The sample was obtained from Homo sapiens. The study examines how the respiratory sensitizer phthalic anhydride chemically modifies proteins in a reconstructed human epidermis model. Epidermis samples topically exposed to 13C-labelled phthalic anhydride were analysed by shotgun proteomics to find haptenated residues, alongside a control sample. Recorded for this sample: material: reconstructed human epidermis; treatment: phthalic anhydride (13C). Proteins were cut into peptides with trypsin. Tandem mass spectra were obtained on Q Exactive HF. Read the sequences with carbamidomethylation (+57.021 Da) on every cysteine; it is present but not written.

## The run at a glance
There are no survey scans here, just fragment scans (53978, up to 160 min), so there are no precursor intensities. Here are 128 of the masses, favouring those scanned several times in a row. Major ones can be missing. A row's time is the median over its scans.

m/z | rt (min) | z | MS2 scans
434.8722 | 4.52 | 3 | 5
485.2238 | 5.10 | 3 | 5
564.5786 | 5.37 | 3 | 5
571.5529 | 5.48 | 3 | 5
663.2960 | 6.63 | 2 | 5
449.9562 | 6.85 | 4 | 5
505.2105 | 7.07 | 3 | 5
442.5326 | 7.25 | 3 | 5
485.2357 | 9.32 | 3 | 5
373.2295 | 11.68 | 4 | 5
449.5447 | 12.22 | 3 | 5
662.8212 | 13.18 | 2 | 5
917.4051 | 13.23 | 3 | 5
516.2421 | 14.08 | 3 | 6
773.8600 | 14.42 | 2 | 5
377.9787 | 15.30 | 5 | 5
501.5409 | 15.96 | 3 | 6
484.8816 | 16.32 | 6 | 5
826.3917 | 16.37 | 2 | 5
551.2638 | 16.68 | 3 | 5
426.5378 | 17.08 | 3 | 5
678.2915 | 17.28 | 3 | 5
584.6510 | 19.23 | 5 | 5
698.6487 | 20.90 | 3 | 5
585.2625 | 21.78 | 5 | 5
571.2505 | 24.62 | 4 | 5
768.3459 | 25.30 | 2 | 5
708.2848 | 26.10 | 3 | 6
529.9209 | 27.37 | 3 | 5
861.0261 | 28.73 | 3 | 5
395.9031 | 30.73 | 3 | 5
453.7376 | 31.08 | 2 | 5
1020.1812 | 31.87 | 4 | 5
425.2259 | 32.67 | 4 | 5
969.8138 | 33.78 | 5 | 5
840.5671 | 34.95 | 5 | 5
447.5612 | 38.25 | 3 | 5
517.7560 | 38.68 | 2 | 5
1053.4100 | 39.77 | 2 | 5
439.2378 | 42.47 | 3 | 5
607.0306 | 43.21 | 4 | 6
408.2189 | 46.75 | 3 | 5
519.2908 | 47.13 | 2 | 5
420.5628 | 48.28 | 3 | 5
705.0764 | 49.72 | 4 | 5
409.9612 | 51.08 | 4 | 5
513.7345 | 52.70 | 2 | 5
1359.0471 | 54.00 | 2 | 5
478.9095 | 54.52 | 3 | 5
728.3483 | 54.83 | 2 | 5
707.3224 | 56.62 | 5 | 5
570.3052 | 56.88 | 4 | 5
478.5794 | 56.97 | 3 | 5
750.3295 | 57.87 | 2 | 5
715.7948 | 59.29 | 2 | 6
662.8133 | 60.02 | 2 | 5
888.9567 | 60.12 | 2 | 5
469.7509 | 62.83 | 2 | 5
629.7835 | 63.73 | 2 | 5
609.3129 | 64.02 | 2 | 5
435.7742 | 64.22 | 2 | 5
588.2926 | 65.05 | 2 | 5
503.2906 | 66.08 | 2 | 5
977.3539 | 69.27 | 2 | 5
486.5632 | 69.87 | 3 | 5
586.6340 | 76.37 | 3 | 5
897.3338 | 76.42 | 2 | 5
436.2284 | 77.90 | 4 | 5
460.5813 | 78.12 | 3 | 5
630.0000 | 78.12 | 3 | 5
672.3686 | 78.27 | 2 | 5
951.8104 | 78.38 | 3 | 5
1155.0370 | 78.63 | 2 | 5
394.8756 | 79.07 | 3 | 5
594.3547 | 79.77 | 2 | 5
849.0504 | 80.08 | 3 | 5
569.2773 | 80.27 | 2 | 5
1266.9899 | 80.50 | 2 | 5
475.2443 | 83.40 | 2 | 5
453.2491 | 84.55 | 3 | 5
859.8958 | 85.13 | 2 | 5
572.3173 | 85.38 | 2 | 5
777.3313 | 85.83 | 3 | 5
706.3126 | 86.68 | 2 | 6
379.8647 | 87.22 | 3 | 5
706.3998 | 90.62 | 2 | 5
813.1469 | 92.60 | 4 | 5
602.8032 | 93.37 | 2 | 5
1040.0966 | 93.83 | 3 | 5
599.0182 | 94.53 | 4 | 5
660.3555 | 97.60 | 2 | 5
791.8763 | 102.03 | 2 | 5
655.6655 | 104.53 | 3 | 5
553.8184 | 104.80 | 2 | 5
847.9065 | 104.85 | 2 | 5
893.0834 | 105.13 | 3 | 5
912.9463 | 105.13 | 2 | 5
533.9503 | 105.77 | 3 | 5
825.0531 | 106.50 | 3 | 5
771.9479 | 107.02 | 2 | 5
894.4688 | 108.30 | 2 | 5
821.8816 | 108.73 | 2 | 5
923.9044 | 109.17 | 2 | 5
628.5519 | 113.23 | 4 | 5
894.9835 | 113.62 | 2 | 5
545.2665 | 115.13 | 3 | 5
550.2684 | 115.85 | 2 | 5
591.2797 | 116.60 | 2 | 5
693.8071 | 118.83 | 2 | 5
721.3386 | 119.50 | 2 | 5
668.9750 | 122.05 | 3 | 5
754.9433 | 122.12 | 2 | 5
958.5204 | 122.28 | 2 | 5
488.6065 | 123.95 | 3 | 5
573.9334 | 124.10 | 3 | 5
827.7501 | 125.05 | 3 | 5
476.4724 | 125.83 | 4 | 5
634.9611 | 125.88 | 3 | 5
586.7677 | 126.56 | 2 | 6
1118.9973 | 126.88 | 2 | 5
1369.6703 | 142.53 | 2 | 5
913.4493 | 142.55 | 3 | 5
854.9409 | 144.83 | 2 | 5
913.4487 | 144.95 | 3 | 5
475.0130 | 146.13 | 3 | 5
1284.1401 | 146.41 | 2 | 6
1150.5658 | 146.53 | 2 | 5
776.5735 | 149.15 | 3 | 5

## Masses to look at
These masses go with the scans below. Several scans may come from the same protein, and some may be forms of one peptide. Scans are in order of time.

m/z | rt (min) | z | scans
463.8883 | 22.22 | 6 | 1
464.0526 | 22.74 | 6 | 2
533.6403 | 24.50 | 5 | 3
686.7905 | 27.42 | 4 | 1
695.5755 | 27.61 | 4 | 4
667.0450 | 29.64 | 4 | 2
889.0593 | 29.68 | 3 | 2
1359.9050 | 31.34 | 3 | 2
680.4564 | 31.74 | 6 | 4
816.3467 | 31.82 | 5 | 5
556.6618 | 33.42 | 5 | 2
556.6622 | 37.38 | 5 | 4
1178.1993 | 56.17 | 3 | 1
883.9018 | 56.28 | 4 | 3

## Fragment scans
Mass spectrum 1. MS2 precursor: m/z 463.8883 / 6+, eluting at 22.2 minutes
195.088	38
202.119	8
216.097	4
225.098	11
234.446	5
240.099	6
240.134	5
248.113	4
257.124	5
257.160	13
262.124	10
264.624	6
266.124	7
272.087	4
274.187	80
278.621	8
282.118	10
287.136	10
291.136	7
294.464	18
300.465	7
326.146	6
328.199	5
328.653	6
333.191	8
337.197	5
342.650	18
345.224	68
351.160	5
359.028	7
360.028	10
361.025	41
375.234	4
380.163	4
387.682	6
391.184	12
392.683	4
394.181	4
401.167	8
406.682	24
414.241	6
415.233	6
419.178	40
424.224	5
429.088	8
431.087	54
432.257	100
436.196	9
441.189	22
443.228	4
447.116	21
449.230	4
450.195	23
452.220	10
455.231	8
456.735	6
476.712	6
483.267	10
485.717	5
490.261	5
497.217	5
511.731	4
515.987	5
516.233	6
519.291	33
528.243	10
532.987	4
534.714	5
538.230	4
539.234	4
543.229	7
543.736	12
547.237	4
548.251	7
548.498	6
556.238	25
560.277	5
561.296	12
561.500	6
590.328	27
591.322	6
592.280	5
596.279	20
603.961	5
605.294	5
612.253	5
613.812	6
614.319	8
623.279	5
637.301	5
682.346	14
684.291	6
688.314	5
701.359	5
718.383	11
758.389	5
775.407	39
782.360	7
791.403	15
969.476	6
Ion assignments:
* 274.187 = y2+
* 345.224 = y3+
* 432.257 = y4+
* 519.291 = y5+
* 590.328 = y6+
* 718.383 = y7+
* 775.407 = y8+
* 456.735 = y9++
* 969.476 = y10+
* 613.812 = y13++
* 682.346 = y14++
* 455.231 = y14+++
* 195.088 = b2+
* 282.118 = b3+
* 419.178 = b4+
* 556.238 = b5+
* 278.621 = b5++
* 684.291 = b6+
* 342.650 = b6++
* 406.682 = b7++
* 450.195 = b8++
* 300.465 = b8+++
* 485.717 = b9++
* 543.229 = b10++
* 547.237 = b15+++
* 257.160 = y2-NH3+
* 328.199 = y3-NH3+
* 414.241 = y4-H2O+
* 415.233 = y4-NH3+
* 701.359 = y7-NH3+
* 758.389 = y8-NH3+
* 561.296 = y12-H2O++
* 605.294 = y13-NH3++
* 401.167 = b4-H2O+
* 538.230 = b5-H2O+
* 441.189 = b8-H2O++
* 476.712 = b9-H2O++
* 534.714 = b10-NH3++
* 391.184 = a4+
* 528.243 = a5+
* 216.097 = internal QS
* 225.098 = internal SH
* 257.124 = internal QQ
* 266.124 = internal HQ
* 287.136 = internal QSA
* 394.181 = internal HQQ
* 614.319 = y13++ M+1
Call: HGSHHQQSADSSRHSGIGHGQASSAVR
Posterior probability: 0.99
Source protein: Filaggrin (FLG, P20930)

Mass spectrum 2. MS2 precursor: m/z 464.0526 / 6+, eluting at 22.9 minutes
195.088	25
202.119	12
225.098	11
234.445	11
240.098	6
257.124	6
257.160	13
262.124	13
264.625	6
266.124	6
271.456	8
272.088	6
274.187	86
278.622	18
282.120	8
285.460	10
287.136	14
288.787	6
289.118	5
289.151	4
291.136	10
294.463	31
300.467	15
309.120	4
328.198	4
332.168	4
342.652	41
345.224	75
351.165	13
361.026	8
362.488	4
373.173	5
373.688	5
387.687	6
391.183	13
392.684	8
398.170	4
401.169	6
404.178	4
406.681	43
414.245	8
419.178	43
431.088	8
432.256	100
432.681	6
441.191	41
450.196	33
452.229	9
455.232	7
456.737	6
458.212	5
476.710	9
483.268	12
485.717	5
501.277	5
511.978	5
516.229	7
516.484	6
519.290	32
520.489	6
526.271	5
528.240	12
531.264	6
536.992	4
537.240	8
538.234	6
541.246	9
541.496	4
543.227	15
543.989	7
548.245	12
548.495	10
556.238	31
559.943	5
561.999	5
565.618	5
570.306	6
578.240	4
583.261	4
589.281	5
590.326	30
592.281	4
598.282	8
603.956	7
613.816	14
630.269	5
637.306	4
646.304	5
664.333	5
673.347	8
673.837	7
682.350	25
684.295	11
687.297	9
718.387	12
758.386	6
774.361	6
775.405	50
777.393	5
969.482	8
Relative to scan 1, the neutral mass is about 0.99 Da heavier. Shared peaks include that scan's y6+, y7+, y8+, y9++, y10+, y13++, y14++ and y14+++.
Ion assignments:
* 274.187 = y2+
* 345.224 = y3+
* 432.256 = y4+
* 519.290 = y5+
* 590.326 = y6+
* 718.387 = y7+
* 775.405 = y8+
* 456.737 = y9++
* 969.482 = y10+
* 613.816 = y13++
* 682.350 = y14++
* 455.232 = y14+++
* 565.618 = y17+++
* 603.956 = y18+++
* 195.088 = b2+
* 282.120 = b3+
* 419.178 = b4+
* 556.238 = b5+
* 278.622 = b5++
* 684.295 = b6+
* 342.652 = b6++
* 406.681 = b7++
* 271.456 = b7+++
* 450.196 = b8++
* 300.467 = b8+++
* 485.717 = b9++
* 543.227 = b10++
* 362.488 = b10+++
* 257.160 = y2-NH3+
* 328.198 = y3-NH3+
* 414.245 = y4-H2O+
* 501.277 = y5-H2O+
* 758.386 = y8-NH3+
* 673.837 = y14-NH3++
* 401.169 = b4-H2O+
* 398.170 = b7-NH3++
* 441.191 = b8-H2O++
* 476.710 = b9-H2O++
* 391.183 = a4+
* 528.240 = a5+
* 225.098 = internal SH
* 257.124 = internal QQ
* 266.124 = internal HQ
* 287.136 = internal QSA
Call: HGSHHQQSADSSR[+0.9840]HSGIGHGQASSAVR
Posterior probability: 0.75
Close rivals: HGSHHQQSADSSRHSGIGHGQASSAVR via the M+1 peak (0.10)
Source protein: Filaggrin (FLG, P20930)

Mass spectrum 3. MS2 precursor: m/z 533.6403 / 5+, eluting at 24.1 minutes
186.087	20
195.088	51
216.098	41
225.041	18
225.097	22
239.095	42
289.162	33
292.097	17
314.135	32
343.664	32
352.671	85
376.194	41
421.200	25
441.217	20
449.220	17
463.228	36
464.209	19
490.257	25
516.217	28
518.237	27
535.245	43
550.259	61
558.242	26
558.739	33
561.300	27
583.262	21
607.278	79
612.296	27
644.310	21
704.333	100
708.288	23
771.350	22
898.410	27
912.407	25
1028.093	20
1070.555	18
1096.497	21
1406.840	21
Ion assignments:
* 289.162 = y3+
* 376.194 = y4+
* 463.228 = y5+
* 550.259 = y6+
* 607.278 = y7+
* 704.333 = y8+
* 352.671 = y8++
* 421.200 = y9++
* 898.410 = y10+
* 518.237 = y11++
* 583.262 = b5+
* 195.088 = b5+++
* 771.350 = b7+
* 558.242 = b10++
* 708.288 = b13++
* 912.407 = b17++
* 343.664 = y8-H2O++
* 186.087 = internal GQ
* 216.098 = internal SQ
* 225.097 = internal HS
* 558.739 = b10++ M+1
Call: DSSRHSTSQEGQDTIHGHPGSSSGGR
Posterior probability: 0.99
Source protein: Filaggrin (FLG, P20930)

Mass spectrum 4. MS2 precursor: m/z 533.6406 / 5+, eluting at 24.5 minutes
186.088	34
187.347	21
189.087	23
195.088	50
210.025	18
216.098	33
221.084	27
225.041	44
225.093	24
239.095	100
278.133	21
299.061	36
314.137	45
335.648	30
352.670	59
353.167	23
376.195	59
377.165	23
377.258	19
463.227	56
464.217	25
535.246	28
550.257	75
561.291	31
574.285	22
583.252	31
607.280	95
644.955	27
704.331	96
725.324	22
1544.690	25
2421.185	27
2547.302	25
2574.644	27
The same precursor as scan 3 and at about the same time. The peaks in common include that scan's b5+, b5+++, y4+, y5+, y6+, y7+, y8+ and y8++.
Ion assignments:
* 376.195 = y4+
* 463.227 = y5+
* 550.257 = y6+
* 607.280 = y7+
* 704.331 = y8+
* 352.670 = y8++
* 583.252 = b5+
* 195.088 = b5+++
* 335.648 = b6++
* 377.165 = b7-H2O++
* 186.088 = internal GQ
* 189.087 = internal ST
* 216.098 = internal SQ
Call: DSSRHSTSQEGQDTIHGHPGSSSGGR
Posterior probability: 0.90
Source protein: Filaggrin (FLG, P20930)

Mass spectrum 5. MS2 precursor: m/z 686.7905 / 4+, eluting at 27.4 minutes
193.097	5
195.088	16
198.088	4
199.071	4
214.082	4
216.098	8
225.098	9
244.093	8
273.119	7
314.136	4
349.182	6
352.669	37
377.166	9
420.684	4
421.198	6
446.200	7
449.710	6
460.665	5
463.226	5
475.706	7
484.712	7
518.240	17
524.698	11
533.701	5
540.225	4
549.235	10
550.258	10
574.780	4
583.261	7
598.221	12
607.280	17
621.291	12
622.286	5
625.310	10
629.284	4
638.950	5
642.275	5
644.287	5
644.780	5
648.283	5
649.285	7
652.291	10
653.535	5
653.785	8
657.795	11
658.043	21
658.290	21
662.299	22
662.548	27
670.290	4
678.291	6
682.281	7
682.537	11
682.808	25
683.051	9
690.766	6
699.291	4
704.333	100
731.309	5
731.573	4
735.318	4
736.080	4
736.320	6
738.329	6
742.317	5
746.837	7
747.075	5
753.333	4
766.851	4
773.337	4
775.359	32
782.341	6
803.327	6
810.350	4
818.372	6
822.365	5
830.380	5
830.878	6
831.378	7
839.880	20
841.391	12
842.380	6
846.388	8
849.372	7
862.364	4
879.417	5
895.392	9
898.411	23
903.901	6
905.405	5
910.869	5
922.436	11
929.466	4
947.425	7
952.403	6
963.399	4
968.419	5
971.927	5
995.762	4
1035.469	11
Against scan 4, this peptide measures about 79.97 Da heavier. Recurring here: that scan's b5+, b5+++, y5+, y6+, y7+, y8+ and y8++.
Ion assignments:
* 463.226 = y5+
* 550.258 = y6+
* 607.280 = y7+
* 704.333 = y8+
* 352.669 = y8++
* 841.391 = y9+
* 421.198 = y9++
* 898.411 = y10+
* 449.710 = y10++
* 1035.469 = y11+
* 518.240 = y11++
* 574.780 = y12++
* 625.310 = y13++
* 775.359 = y16++
* 839.880 = y17++
* 903.901 = y18++
* 947.425 = y19++
* 446.200 = b4+
* 583.261 = b5+
* 195.088 = b5+++
* 670.290 = b6+
* 533.701 = b9++
* 598.221 = b10++
* 690.766 = b12++
* 738.329 = y15-NH3++
* 766.851 = y16-NH3++
* 830.878 = y17-H2O++
* 895.392 = y18-NH3++
* 753.333 = b7-H3PO4+
* 377.166 = b7-H3PO4++
* 420.684 = b8-H3PO4++
* 460.665 = b8-H2O++
* 968.419 = b9-H3PO4+
* 484.712 = b9-H3PO4++
* 524.698 = b9-H2O++
* 549.235 = b10-H3PO4++
* 699.291 = b13-H3PO4++
* 971.927 = b18-H3PO4++
* 662.299 = prec-H3PO4++++
* 682.281 = prec-H2O++++
* 682.537 = prec-NH3++++
* 198.088 = internal SQ-H2O
* 216.098 = internal SQ
* 225.098 = internal HS
* 244.093 = internal QD
* 662.548 = prec-H3PO4++++ M+1
* 831.378 = y17-H2O++ M+1
Call: DSSRHST[+79.9663]SQEGQDTIHGHPGSSSGGR
Posterior probability: 0.75
Close rivals: DSSRHS[+79.9663]TSQEGQDTIHGHPGSSSGGR (0.15)
Source protein: Filaggrin (FLG, P20930)

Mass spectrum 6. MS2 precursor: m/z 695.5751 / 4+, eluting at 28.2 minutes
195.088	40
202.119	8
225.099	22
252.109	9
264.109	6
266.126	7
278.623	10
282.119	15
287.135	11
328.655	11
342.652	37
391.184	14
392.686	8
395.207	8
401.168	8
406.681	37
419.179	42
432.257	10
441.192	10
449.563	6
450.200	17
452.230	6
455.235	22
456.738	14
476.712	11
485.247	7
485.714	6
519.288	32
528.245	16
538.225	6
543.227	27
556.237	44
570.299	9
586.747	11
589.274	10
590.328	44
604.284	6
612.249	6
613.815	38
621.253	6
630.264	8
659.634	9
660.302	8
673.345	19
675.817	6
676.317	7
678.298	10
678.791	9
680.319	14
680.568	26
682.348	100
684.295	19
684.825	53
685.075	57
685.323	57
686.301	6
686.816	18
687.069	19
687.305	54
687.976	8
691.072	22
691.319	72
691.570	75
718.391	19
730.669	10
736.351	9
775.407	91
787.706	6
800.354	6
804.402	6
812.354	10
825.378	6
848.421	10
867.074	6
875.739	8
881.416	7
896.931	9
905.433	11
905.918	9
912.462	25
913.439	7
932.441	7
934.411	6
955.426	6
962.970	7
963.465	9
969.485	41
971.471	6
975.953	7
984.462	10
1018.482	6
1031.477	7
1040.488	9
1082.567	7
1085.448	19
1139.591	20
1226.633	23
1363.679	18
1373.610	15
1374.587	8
Against scan 1, this peptide measures about 0.99 Da heavier. The peaks in common include scan 1's y6+, y7+, y8+, y9++, y10+, y13++, y14++ and y14+++.
Ion assignments:
* 432.257 = y4+
* 519.288 = y5+
* 590.328 = y6+
* 718.391 = y7+
* 775.407 = y8+
* 912.462 = y9+
* 456.738 = y9++
* 969.485 = y10+
* 485.247 = y10++
* 1082.567 = y11+
* 1139.591 = y12+
* 570.299 = y12++
* 1226.633 = y13+
* 613.815 = y13++
* 1363.679 = y14+
* 682.348 = y14++
* 455.235 = y14+++
* 804.402 = y16++
* 905.433 = y18++
* 984.462 = y20++
* 787.706 = y23+++
* 881.416 = y26+++
* 195.088 = b2+
* 282.119 = b3+
* 419.179 = b4+
* 556.237 = b5+
* 278.623 = b5++
* 684.295 = b6+
* 342.652 = b6++
* 812.354 = b7+
* 406.681 = b7++
* 450.200 = b8++
* 485.714 = b9++
* 1085.448 = b10+
* 543.227 = b10++
* 586.747 = b11++
* 630.264 = b12++
* 934.411 = b18++
* 687.976 = b20+++
* 730.669 = b21+++
* 673.345 = y14-H2O++
* 896.931 = y18-NH3++
* 932.441 = y19-NH3++
* 975.953 = y20-NH3++
* 264.109 = b3-H2O+
* 401.168 = b4-H2O+
* 538.225 = b5-H2O+
* 441.192 = b8-H2O++
* 476.712 = b9-H2O++
* 621.253 = b12-H2O++
* 391.184 = a4+
* 528.245 = a5+
* 691.072 = prec-H2O++++
* 691.319 = prec-NH3++++
* 225.099 = internal SH
* 252.109 = internal GHG
* 266.126 = internal HQ
* 287.135 = internal QSA
* 395.207 = internal HSGI
* 691.570 = prec-NH3++++ M+1
Call: HGSHHQQSADSSR[+0.9840]HSGIGHGQASSAVR
Posterior probability: 0.90
Source protein: Filaggrin (FLG, P20930)

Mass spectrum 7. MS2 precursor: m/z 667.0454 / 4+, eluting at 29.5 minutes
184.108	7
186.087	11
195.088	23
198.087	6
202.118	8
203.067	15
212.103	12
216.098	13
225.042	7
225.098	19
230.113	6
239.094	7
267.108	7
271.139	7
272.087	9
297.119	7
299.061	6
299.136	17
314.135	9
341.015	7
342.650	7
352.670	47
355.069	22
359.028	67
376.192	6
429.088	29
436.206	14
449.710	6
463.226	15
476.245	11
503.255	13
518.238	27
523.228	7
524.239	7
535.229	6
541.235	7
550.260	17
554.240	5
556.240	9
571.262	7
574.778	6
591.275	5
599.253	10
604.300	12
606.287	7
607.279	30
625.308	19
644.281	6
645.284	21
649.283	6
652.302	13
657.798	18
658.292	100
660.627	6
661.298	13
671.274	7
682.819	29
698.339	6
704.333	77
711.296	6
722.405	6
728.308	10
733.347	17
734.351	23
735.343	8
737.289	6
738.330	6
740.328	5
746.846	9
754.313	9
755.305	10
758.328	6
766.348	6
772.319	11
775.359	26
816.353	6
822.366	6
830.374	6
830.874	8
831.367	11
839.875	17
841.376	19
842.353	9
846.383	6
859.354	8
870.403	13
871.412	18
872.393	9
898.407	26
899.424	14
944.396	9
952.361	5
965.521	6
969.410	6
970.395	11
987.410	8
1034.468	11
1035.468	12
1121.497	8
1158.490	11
Compared with scan 4, this peptide measures about 0.99 Da heavier. Shared peaks include that scan's y4+, y5+, y6+, y7+, y8+ and y8++.
Ion assignments:
* 376.192 = y4+
* 463.226 = y5+
* 550.260 = y6+
* 607.279 = y7+
* 704.333 = y8+
* 352.670 = y8++
* 898.407 = y10+
* 449.710 = y10++
* 1035.468 = y11+
* 518.238 = y11++
* 574.778 = y12++
* 625.308 = y13++
* 682.819 = y14++
* 746.846 = y15++
* 775.359 = y16++
* 839.875 = y17++
* 740.328 = y22+++
* 203.067 = b2+
* 671.274 = b6+
* 772.319 = b7+
* 859.354 = b8+
* 987.410 = b9+
* 738.330 = y15-NH3++
* 766.348 = y16-H2O++
* 830.874 = y17-H2O++
* 831.367 = y17-NH3++
* 272.087 = b3-H2O+
* 754.313 = b7-H2O+
* 755.305 = b7-NH3+
* 969.410 = b9-H2O+
* 970.395 = b9-NH3+
Call: DSSR[+0.9840]HSTSQEGQDTIHGHPGSSSGGR
Posterior probability: 0.90
Source protein: Filaggrin (FLG, P20930)

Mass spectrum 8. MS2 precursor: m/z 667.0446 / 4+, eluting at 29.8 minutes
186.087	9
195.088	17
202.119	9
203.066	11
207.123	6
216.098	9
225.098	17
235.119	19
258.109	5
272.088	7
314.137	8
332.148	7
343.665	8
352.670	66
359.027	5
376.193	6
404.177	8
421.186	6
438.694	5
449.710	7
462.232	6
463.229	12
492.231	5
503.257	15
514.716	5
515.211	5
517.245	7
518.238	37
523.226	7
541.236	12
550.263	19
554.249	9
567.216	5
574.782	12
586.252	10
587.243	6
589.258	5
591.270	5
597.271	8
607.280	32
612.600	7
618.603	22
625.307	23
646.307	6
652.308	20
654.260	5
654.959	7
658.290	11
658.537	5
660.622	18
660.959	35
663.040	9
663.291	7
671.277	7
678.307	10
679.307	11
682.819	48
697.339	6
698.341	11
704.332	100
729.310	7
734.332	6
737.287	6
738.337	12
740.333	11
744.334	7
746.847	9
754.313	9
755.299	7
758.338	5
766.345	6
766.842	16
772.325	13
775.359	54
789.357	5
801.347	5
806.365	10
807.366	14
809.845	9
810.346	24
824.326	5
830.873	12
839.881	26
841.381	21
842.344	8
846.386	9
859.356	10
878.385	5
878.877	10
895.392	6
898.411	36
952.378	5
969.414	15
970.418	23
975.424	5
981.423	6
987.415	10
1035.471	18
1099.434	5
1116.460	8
Same precursor as scan 7 and at about the same time. Recurring here: that scan's y11++, y12++, y13++, y14++, y15++, y16++, y17++ and y22+++.
Ion assignments:
* 376.193 = y4+
* 463.229 = y5+
* 550.263 = y6+
* 607.280 = y7+
* 704.332 = y8+
* 352.670 = y8++
* 898.411 = y10+
* 449.710 = y10++
* 1035.471 = y11+
* 518.238 = y11++
* 574.782 = y12++
* 625.307 = y13++
* 682.819 = y14++
* 746.847 = y15++
* 775.359 = y16++
* 517.245 = y16+++
* 839.881 = y17++
* 740.333 = y22+++
* 203.066 = b2+
* 671.277 = b6+
* 772.325 = b7+
* 258.109 = b7+++
* 859.356 = b8+
* 987.415 = b9+
* 1116.460 = b10+
* 587.243 = b11++
* 981.423 = b18++
* 343.665 = y8-H2O++
* 738.337 = y15-NH3++
* 766.842 = y16-NH3++
* 830.873 = y17-H2O++
* 895.392 = y18-NH3++
* 272.088 = b3-H2O+
* 567.216 = b5-NH3+
* 754.313 = b7-H2O+
* 755.299 = b7-NH3+
* 1099.434 = b10-NH3+
* 186.087 = internal GQ
* 195.088 = internal HG
* 207.123 = internal HP-CO
* 216.098 = internal SQ
* 225.098 = internal HS
* 235.119 = internal HP
* 332.148 = internal HGH
* 404.177 = internal STSQ
Call: DSSR[+0.9840]HSTSQEGQDTIHGHPGSSSGGR
Posterior probability: 0.90
Source protein: Filaggrin (FLG, P20930)

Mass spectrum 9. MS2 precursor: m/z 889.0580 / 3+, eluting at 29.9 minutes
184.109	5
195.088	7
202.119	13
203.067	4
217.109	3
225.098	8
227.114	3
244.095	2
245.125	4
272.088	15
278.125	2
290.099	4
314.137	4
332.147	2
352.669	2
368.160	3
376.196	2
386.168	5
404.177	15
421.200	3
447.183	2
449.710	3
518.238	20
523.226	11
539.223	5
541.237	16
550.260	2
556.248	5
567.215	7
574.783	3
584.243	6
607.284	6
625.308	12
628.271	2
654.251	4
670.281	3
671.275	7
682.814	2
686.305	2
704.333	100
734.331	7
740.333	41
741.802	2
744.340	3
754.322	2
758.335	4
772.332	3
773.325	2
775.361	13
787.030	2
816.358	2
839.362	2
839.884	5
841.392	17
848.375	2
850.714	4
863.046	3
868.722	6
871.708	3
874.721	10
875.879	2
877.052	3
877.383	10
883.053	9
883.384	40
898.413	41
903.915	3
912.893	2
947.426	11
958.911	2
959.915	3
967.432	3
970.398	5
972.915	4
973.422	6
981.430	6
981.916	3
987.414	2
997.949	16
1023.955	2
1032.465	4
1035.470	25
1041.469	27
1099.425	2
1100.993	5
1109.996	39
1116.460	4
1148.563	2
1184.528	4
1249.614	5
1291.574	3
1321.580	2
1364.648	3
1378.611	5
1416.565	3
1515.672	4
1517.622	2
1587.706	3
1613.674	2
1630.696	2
Same neutral mass as scan 7, at another charge and at about the same time. Shared peaks include scan 7's y10++, y11+, y11++, y12++, y13++, y14++, y16++ and y17++.
Ion assignments:
* 376.196 = y4+
* 550.260 = y6+
* 607.284 = y7+
* 704.333 = y8+
* 352.669 = y8++
* 841.392 = y9+
* 421.200 = y9++
* 898.413 = y10+
* 449.710 = y10++
* 1035.470 = y11+
* 518.238 = y11++
* 1148.563 = y12+
* 574.783 = y12++
* 1249.614 = y13+
* 625.308 = y13++
* 1364.648 = y14+
* 682.814 = y14++
* 775.361 = y16++
* 839.884 = y17++
* 903.915 = y18++
* 947.426 = y19++
* 997.949 = y20++
* 1041.469 = y21++
* 1109.996 = y22++
* 850.714 = y25+++
* 203.067 = b2+
* 290.099 = b3+
* 447.183 = b4+
* 584.243 = b5+
* 671.275 = b6+
* 772.332 = b7+
* 987.414 = b9+
* 1116.460 = b10+
* 1416.565 = b13+
* 1517.622 = b14+
* 1630.696 = b15+
* 912.893 = b17++
* 981.430 = b18++
* 1032.465 = y21-H2O++
* 1100.993 = y22-H2O++
* 272.088 = b3-H2O+
* 567.215 = b5-NH3+
* 654.251 = b6-NH3+
* 754.322 = b7-H2O+
* 970.398 = b9-NH3+
* 1099.425 = b10-NH3+
* 1613.674 = b15-NH3+
* 875.879 = b16-NH3++
* 972.915 = b18-NH3++
* 556.248 = a5+
* 883.053 = prec-H2O+++
* 883.384 = prec-NH3+++
* 195.088 = internal HG
* 225.098 = internal HS
* 227.114 = internal SR[+0.9840]-H2O
* 244.095 = internal QD
* 245.125 = internal SR[+0.9840]
* 332.147 = internal HGH
* 404.177 = internal STSQ
* 973.422 = b18-NH3++ M+1
Call: DSSR[+0.9840]HSTSQEGQDTIHGHPGSSSGGR
Posterior probability: 0.90
Source protein: Filaggrin (FLG, P20930)

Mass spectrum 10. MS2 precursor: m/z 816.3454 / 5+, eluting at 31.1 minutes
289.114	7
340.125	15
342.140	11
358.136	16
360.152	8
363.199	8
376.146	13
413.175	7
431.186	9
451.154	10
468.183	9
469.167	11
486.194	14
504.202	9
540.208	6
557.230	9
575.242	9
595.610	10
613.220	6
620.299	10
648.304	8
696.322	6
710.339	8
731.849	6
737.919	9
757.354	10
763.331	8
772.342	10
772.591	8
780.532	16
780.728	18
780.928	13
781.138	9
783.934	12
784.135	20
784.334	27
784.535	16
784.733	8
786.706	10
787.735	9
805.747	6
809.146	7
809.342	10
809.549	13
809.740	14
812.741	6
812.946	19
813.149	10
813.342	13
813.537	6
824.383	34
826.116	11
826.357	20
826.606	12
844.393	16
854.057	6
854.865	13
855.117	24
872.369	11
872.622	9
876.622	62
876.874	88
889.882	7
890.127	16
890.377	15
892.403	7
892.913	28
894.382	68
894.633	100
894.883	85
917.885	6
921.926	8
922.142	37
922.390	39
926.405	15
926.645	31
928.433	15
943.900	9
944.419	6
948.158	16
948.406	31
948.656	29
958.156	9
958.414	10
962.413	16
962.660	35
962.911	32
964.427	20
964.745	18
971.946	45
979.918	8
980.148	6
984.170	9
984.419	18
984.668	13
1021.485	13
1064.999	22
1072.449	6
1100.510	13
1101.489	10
Ion assignments:
* 363.199 = y3+
* 620.299 = y5+
* 757.354 = y6+
* 844.393 = y7+
* 1100.510 = y9+
* 696.322 = y12++
* 731.849 = y13++
* 824.383 = y15++
* 892.913 = y16++
* 595.610 = y16+++
* 928.433 = y17++
* 971.946 = y18++
* 648.304 = y18+++
* 1021.485 = y19++
* 1064.999 = y20++
* 710.339 = y20+++
* 786.706 = y22+++
* 854.057 = y24+++
* 892.403 = y25+++
* 964.427 = y27+++
* 289.114 = b4+
* 376.146 = b5+
* 504.202 = b6+
* 575.242 = b7+
* 358.136 = b5-H2O+
* 486.194 = b6-H2O+
* 557.230 = b7-H2O+
* 812.741 = prec-H2O^5
* 812.946 = prec-NH3^5
* 360.152 = internal SGSQ
* 469.167 = internal HSED
* 813.149 = prec-NH3^5 M+1
Call: GSSGSQASDSEGHSEDSDTQSVSAHGQAGPHQQSHQESTR
Posterior probability: 0.99
Source protein: Filaggrin (FLG, P20930)

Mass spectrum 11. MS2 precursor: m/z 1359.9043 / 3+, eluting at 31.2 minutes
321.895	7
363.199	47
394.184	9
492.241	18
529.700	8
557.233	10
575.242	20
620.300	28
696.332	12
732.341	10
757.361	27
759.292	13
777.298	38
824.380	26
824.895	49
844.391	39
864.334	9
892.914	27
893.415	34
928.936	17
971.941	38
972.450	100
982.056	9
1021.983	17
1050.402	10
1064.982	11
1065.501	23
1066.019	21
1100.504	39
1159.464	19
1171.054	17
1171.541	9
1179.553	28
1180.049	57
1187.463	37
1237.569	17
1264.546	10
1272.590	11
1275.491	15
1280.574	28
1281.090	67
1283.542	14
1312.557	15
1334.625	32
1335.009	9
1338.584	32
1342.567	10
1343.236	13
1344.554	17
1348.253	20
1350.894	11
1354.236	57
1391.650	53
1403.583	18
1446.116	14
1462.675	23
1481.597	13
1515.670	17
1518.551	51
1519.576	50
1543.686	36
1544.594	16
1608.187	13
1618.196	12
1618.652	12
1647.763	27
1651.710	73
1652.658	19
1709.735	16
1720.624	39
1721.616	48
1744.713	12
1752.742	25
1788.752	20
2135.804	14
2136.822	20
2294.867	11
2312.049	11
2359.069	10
Same neutral mass as scan 10, in a different charge state and at about the same time. Recurring here: that scan's y6+, y7+, y9+, y12++, y15++, y16++, y18++ and y20++.
Ion assignments:
* 363.199 = y3+
* 492.241 = y4+
* 620.300 = y5+
* 757.361 = y6+
* 844.391 = y7+
* 972.450 = y8+
* 1100.504 = y9+
* 1237.569 = y10+
* 1334.625 = y11+
* 1391.650 = y12+
* 696.332 = y12++
* 1462.675 = y13+
* 1647.763 = y15+
* 824.380 = y15++
* 892.914 = y16++
* 971.941 = y18++
* 1064.982 = y20++
* 1179.553 = y22++
* 1280.574 = y24++
* 1446.116 = y27++
* 575.242 = b7+
* 777.298 = b9+
* 864.334 = b10+
* 1050.402 = b12+
* 1187.463 = b13+
* 1518.551 = b16+
* 1720.624 = b18+
* 2135.804 = b22+
* 1171.054 = y22-NH3++
* 557.233 = b7-H2O+
* 759.292 = b9-H2O+
* 1335.009 = b28-H2O++
* 1652.658 = b34-NH3++
* 1159.464 = a13+
* 1354.236 = prec-NH3+++
* 394.184 = internal HQQ
* 893.415 = y16++ M+1
* 1180.049 = y22++ M+1
* 1721.616 = b18+ M+1
* 2136.822 = b22+ M+1
Call: GSSGSQASDSEGHSEDSDTQSVSAHGQAGPHQQSHQESTR
Posterior probability: 0.99
Source protein: Filaggrin (FLG, P20930)

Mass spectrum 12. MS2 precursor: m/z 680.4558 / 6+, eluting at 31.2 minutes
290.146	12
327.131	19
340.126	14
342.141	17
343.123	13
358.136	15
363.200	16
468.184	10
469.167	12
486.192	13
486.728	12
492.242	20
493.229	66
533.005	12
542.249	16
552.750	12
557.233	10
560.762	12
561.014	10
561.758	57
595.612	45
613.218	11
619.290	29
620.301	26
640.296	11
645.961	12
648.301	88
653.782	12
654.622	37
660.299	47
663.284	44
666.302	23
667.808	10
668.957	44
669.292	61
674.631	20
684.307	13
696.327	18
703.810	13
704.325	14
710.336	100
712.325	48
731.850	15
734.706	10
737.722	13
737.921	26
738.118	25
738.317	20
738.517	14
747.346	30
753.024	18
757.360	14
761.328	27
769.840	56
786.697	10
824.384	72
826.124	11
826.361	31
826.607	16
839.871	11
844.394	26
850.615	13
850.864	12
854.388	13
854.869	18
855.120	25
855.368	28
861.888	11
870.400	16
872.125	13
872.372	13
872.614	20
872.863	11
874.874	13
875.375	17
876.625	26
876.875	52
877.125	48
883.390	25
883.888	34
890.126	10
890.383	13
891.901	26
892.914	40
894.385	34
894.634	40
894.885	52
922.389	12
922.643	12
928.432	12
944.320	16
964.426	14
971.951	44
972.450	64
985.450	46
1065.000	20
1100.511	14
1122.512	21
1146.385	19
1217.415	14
Same neutral mass as scan 11, at another charge and at about the same time. Shared peaks include scan 11's y7+, y8+, y9+, y12++, y15++, y16++, y18++ and y20++.
Ion assignments:
* 363.200 = y3+
* 492.242 = y4+
* 620.301 = y5+
* 757.360 = y6+
* 844.394 = y7+
* 972.450 = y8+
* 486.728 = y8++
* 1100.511 = y9+
* 619.290 = y10++
* 696.327 = y12++
* 731.850 = y13++
* 824.384 = y15++
* 892.914 = y16++
* 595.612 = y16+++
* 928.432 = y17++
* 971.951 = y18++
* 648.301 = y18+++
* 1065.000 = y20++
* 710.336 = y20+++
* 753.024 = y21+++
* 786.697 = y22+++
* 964.426 = y27+++
* 542.249 = y9-NH3++
* 358.136 = b5-H2O+
* 486.192 = b6-H2O+
* 557.233 = b7-H2O+
* 469.167 = internal HSED
Call: GSSGSQASDSEGHSEDSDTQSVSAHGQAGPHQQSHQESTR
Posterior probability: 0.90
Source protein: Filaggrin (FLG, P20930)

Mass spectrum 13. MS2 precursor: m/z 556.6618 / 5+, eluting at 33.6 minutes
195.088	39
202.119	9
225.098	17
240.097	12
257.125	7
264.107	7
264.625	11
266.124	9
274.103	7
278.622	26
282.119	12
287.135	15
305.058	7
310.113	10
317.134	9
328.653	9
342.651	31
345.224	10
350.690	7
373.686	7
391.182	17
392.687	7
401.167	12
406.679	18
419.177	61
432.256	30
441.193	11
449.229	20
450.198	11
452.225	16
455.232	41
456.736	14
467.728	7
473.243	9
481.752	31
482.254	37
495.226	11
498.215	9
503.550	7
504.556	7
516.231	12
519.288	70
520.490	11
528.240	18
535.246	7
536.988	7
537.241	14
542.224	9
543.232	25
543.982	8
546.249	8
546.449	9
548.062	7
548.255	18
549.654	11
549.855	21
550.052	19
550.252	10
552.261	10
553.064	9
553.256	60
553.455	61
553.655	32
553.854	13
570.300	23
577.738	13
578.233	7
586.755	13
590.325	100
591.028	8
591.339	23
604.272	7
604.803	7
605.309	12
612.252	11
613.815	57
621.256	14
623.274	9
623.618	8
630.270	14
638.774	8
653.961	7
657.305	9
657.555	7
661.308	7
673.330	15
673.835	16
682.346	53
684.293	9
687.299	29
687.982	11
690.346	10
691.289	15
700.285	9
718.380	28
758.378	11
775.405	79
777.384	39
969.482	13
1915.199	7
The same neutral mass as scan 6, in a different charge state, but 5 min later. The peaks in common include scan 6's y7+, y8+, y9++, y10+, y12++, y13++, y14++ and y14+++.
Ion assignments:
* 345.224 = y3+
* 432.256 = y4+
* 519.288 = y5+
* 590.325 = y6+
* 718.380 = y7+
* 775.405 = y8+
* 456.736 = y9++
* 969.482 = y10+
* 570.300 = y12++
* 613.815 = y13++
* 682.346 = y14++
* 455.232 = y14+++
* 195.088 = b2+
* 282.119 = b3+
* 419.177 = b4+
* 278.622 = b5++
* 684.293 = b6+
* 342.651 = b6++
* 406.679 = b7++
* 450.198 = b8++
* 543.232 = b10++
* 630.270 = b12++
* 604.272 = b17+++
* 623.274 = b18+++
* 350.690 = y7-H2O++
* 758.378 = y8-NH3+
* 604.803 = y13-H2O++
* 605.309 = y13-NH3++
* 673.330 = y14-H2O++
* 673.835 = y14-NH3++
* 264.107 = b3-H2O+
* 401.167 = b4-H2O+
* 441.193 = b8-H2O++
* 577.738 = b11-H2O++
* 578.233 = b11-NH3++
* 621.256 = b12-H2O++
* 700.285 = b13-NH3++
* 391.182 = a4+
* 553.064 = prec-H2O^5
* 553.256 = prec-NH3^5
* 225.098 = internal SH
* 257.125 = internal QQ
* 266.124 = internal HQ
* 274.103 = internal SAD
* 287.135 = internal QSA
* 553.455 = prec-NH3^5 M+1
* 553.655 = prec-NH3^5 M+2
* 553.854 = prec-NH3^5 M+3
Call: HGSHHQQSADSSR[+0.9840]HSGIGHGQASSAVR
Posterior probability: 0.85
Close rivals: HGSHHQQSADSSRHSGIGHGQASSAVR via the M+1 peak (0.05)
Source protein: Filaggrin (FLG, P20930)

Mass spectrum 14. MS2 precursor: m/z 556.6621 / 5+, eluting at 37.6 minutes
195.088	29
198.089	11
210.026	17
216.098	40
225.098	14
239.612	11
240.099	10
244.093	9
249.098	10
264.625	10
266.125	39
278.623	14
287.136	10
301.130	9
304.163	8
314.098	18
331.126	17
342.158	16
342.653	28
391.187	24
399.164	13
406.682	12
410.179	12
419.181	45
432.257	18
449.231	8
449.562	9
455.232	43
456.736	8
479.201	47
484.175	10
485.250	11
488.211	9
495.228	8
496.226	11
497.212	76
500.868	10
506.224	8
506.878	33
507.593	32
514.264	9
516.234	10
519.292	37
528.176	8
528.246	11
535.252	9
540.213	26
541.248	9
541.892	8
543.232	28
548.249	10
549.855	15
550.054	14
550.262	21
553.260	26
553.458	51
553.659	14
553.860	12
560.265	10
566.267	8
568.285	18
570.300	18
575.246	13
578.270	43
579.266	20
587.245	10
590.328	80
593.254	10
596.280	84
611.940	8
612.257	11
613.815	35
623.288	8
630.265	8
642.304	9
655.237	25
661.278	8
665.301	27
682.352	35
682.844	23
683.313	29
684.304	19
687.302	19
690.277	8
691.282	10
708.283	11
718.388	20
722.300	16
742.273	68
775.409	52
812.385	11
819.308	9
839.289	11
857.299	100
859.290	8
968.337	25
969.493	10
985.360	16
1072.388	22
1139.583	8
Same precursor as scan 13, but 4 min later. Shared peaks include scan 13's y7+, y8+, y9++, y10+, y12++, y13++, y14++ and y14+++.
Ion assignments:
* 432.257 = y4+
* 519.292 = y5+
* 590.328 = y6+
* 718.388 = y7+
* 775.409 = y8+
* 456.736 = y9++
* 969.493 = y10+
* 485.250 = y10++
* 1139.583 = y12+
* 570.300 = y12++
* 613.815 = y13++
* 682.352 = y14++
* 455.232 = y14+++
* 507.593 = y15+++
* 195.088 = b2+
* 419.181 = b4+
* 278.623 = b5++
* 684.304 = b6+
* 342.653 = b6++
* 406.682 = b7++
* 543.232 = b10++
* 630.265 = b12++
* 623.288 = b18+++
* 391.187 = a4+
* 553.260 = prec-NH3^5
* 287.136 = internal QSA
* 553.458 = prec-NH3^5 M+1
* 553.659 = prec-NH3^5 M+2
* 553.860 = prec-NH3^5 M+3
Call: HGSHHQQSADSSR[+0.9840]HSGIGHGQASSAVR
Posterior probability: 0.90
Close rivals: HGSHHQQSADSSRHSGIGHGQASSAVR via the M+1 peak (0.05)
Source protein: Filaggrin (FLG, P20930)

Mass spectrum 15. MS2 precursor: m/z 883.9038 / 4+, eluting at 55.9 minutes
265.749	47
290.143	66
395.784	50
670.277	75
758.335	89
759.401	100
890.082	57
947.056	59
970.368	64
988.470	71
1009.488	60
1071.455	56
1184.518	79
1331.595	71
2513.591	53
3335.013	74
Ion assignments:
* 290.143 = y2+
* 759.401 = y6+
* 670.277 = b6+
* 970.368 = b9+
* 1071.455 = b10+
* 1184.518 = b11+
* 758.335 = b14++
Call: HSTSQEGQDTIHGHPGSSSGGRQGSHYEQLVDR via the M+1 peak
Posterior probability: 0.55
Source protein: Filaggrin (FLG, P20930), if the peptide is right

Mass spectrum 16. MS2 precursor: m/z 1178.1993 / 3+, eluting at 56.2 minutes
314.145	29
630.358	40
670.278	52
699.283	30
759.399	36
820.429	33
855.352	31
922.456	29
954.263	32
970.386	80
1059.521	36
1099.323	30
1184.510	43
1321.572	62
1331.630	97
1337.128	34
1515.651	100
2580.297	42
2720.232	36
Ion assignments:
* 630.358 = y5+
* 759.399 = y6+
* 922.456 = y7+
* 1059.521 = y8+
* 1331.630 = y11+
* 670.278 = b6+
* 855.352 = b8+
* 970.386 = b9+
* 1184.510 = b11+
* 1321.572 = b12+
* 1515.651 = b14+
Call: HSTSQEGQDTIHGHPGSSSGGRQGSHYEQLVDR via the M+1 peak
Posterior probability: 0.50
Close rivals: HSTSQEGQDTIHGHPGSSSGGRQ[+0.9840]GSHYEQLVDR (0.40)
Source protein: Filaggrin (FLG, P20930)

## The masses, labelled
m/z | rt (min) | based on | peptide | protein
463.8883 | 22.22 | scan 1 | HGSHHQQSADSSRHSGIGHGQASSAVR | FLG
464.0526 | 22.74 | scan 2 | HGSHHQQSADSSR[+0.9840]HSGIGHGQASSAVR (uncertain) | FLG
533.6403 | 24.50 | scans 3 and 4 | DSSRHSTSQEGQDTIHGHPGSSSGGR | FLG
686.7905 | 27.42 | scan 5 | DSSRHST[+79.9663]SQEGQDTIHGHPGSSSGGR (site uncertain) | FLG
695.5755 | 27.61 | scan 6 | HGSHHQQSADSSR[+0.9840]HSGIGHGQASSAVR | FLG
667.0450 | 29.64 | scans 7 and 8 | DSSR[+0.9840]HSTSQEGQDTIHGHPGSSSGGR | FLG
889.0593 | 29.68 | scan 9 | DSSR[+0.9840]HSTSQEGQDTIHGHPGSSSGGR | FLG
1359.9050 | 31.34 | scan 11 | GSSGSQASDSEGHSEDSDTQSVSAHGQAGPHQQSHQESTR | FLG
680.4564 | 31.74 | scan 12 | GSSGSQASDSEGHSEDSDTQSVSAHGQAGPHQQSHQESTR | FLG
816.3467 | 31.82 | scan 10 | GSSGSQASDSEGHSEDSDTQSVSAHGQAGPHQQSHQESTR | FLG
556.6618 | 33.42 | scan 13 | HGSHHQQSADSSR[+0.9840]HSGIGHGQASSAVR | FLG
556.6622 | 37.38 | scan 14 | HGSHHQQSADSSR[+0.9840]HSGIGHGQASSAVR (modification uncertain) | FLG
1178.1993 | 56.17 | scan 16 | HSTSQEGQDTIHGHPGSSSGGRQGSHYEQLVDR via the M+1 peak (uncertain) | FLG
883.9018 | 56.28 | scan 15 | HSTSQEGQDTIHGHPGSSSGGRQGSHYEQLVDR via the M+1 peak (uncertain) | FLG, if the peptide is right

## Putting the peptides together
- Scans 1, 2, 3, 4, 5, 6, 7, 8, 9, 10, 11, 12, 13, 14 and 16: 4 peptides of Filaggrin (FLG, P20930). These scans cover residues 2330-2356, 2362-2401 and 2448-2484 of its 4061 residues. Scan 15 may belong here too.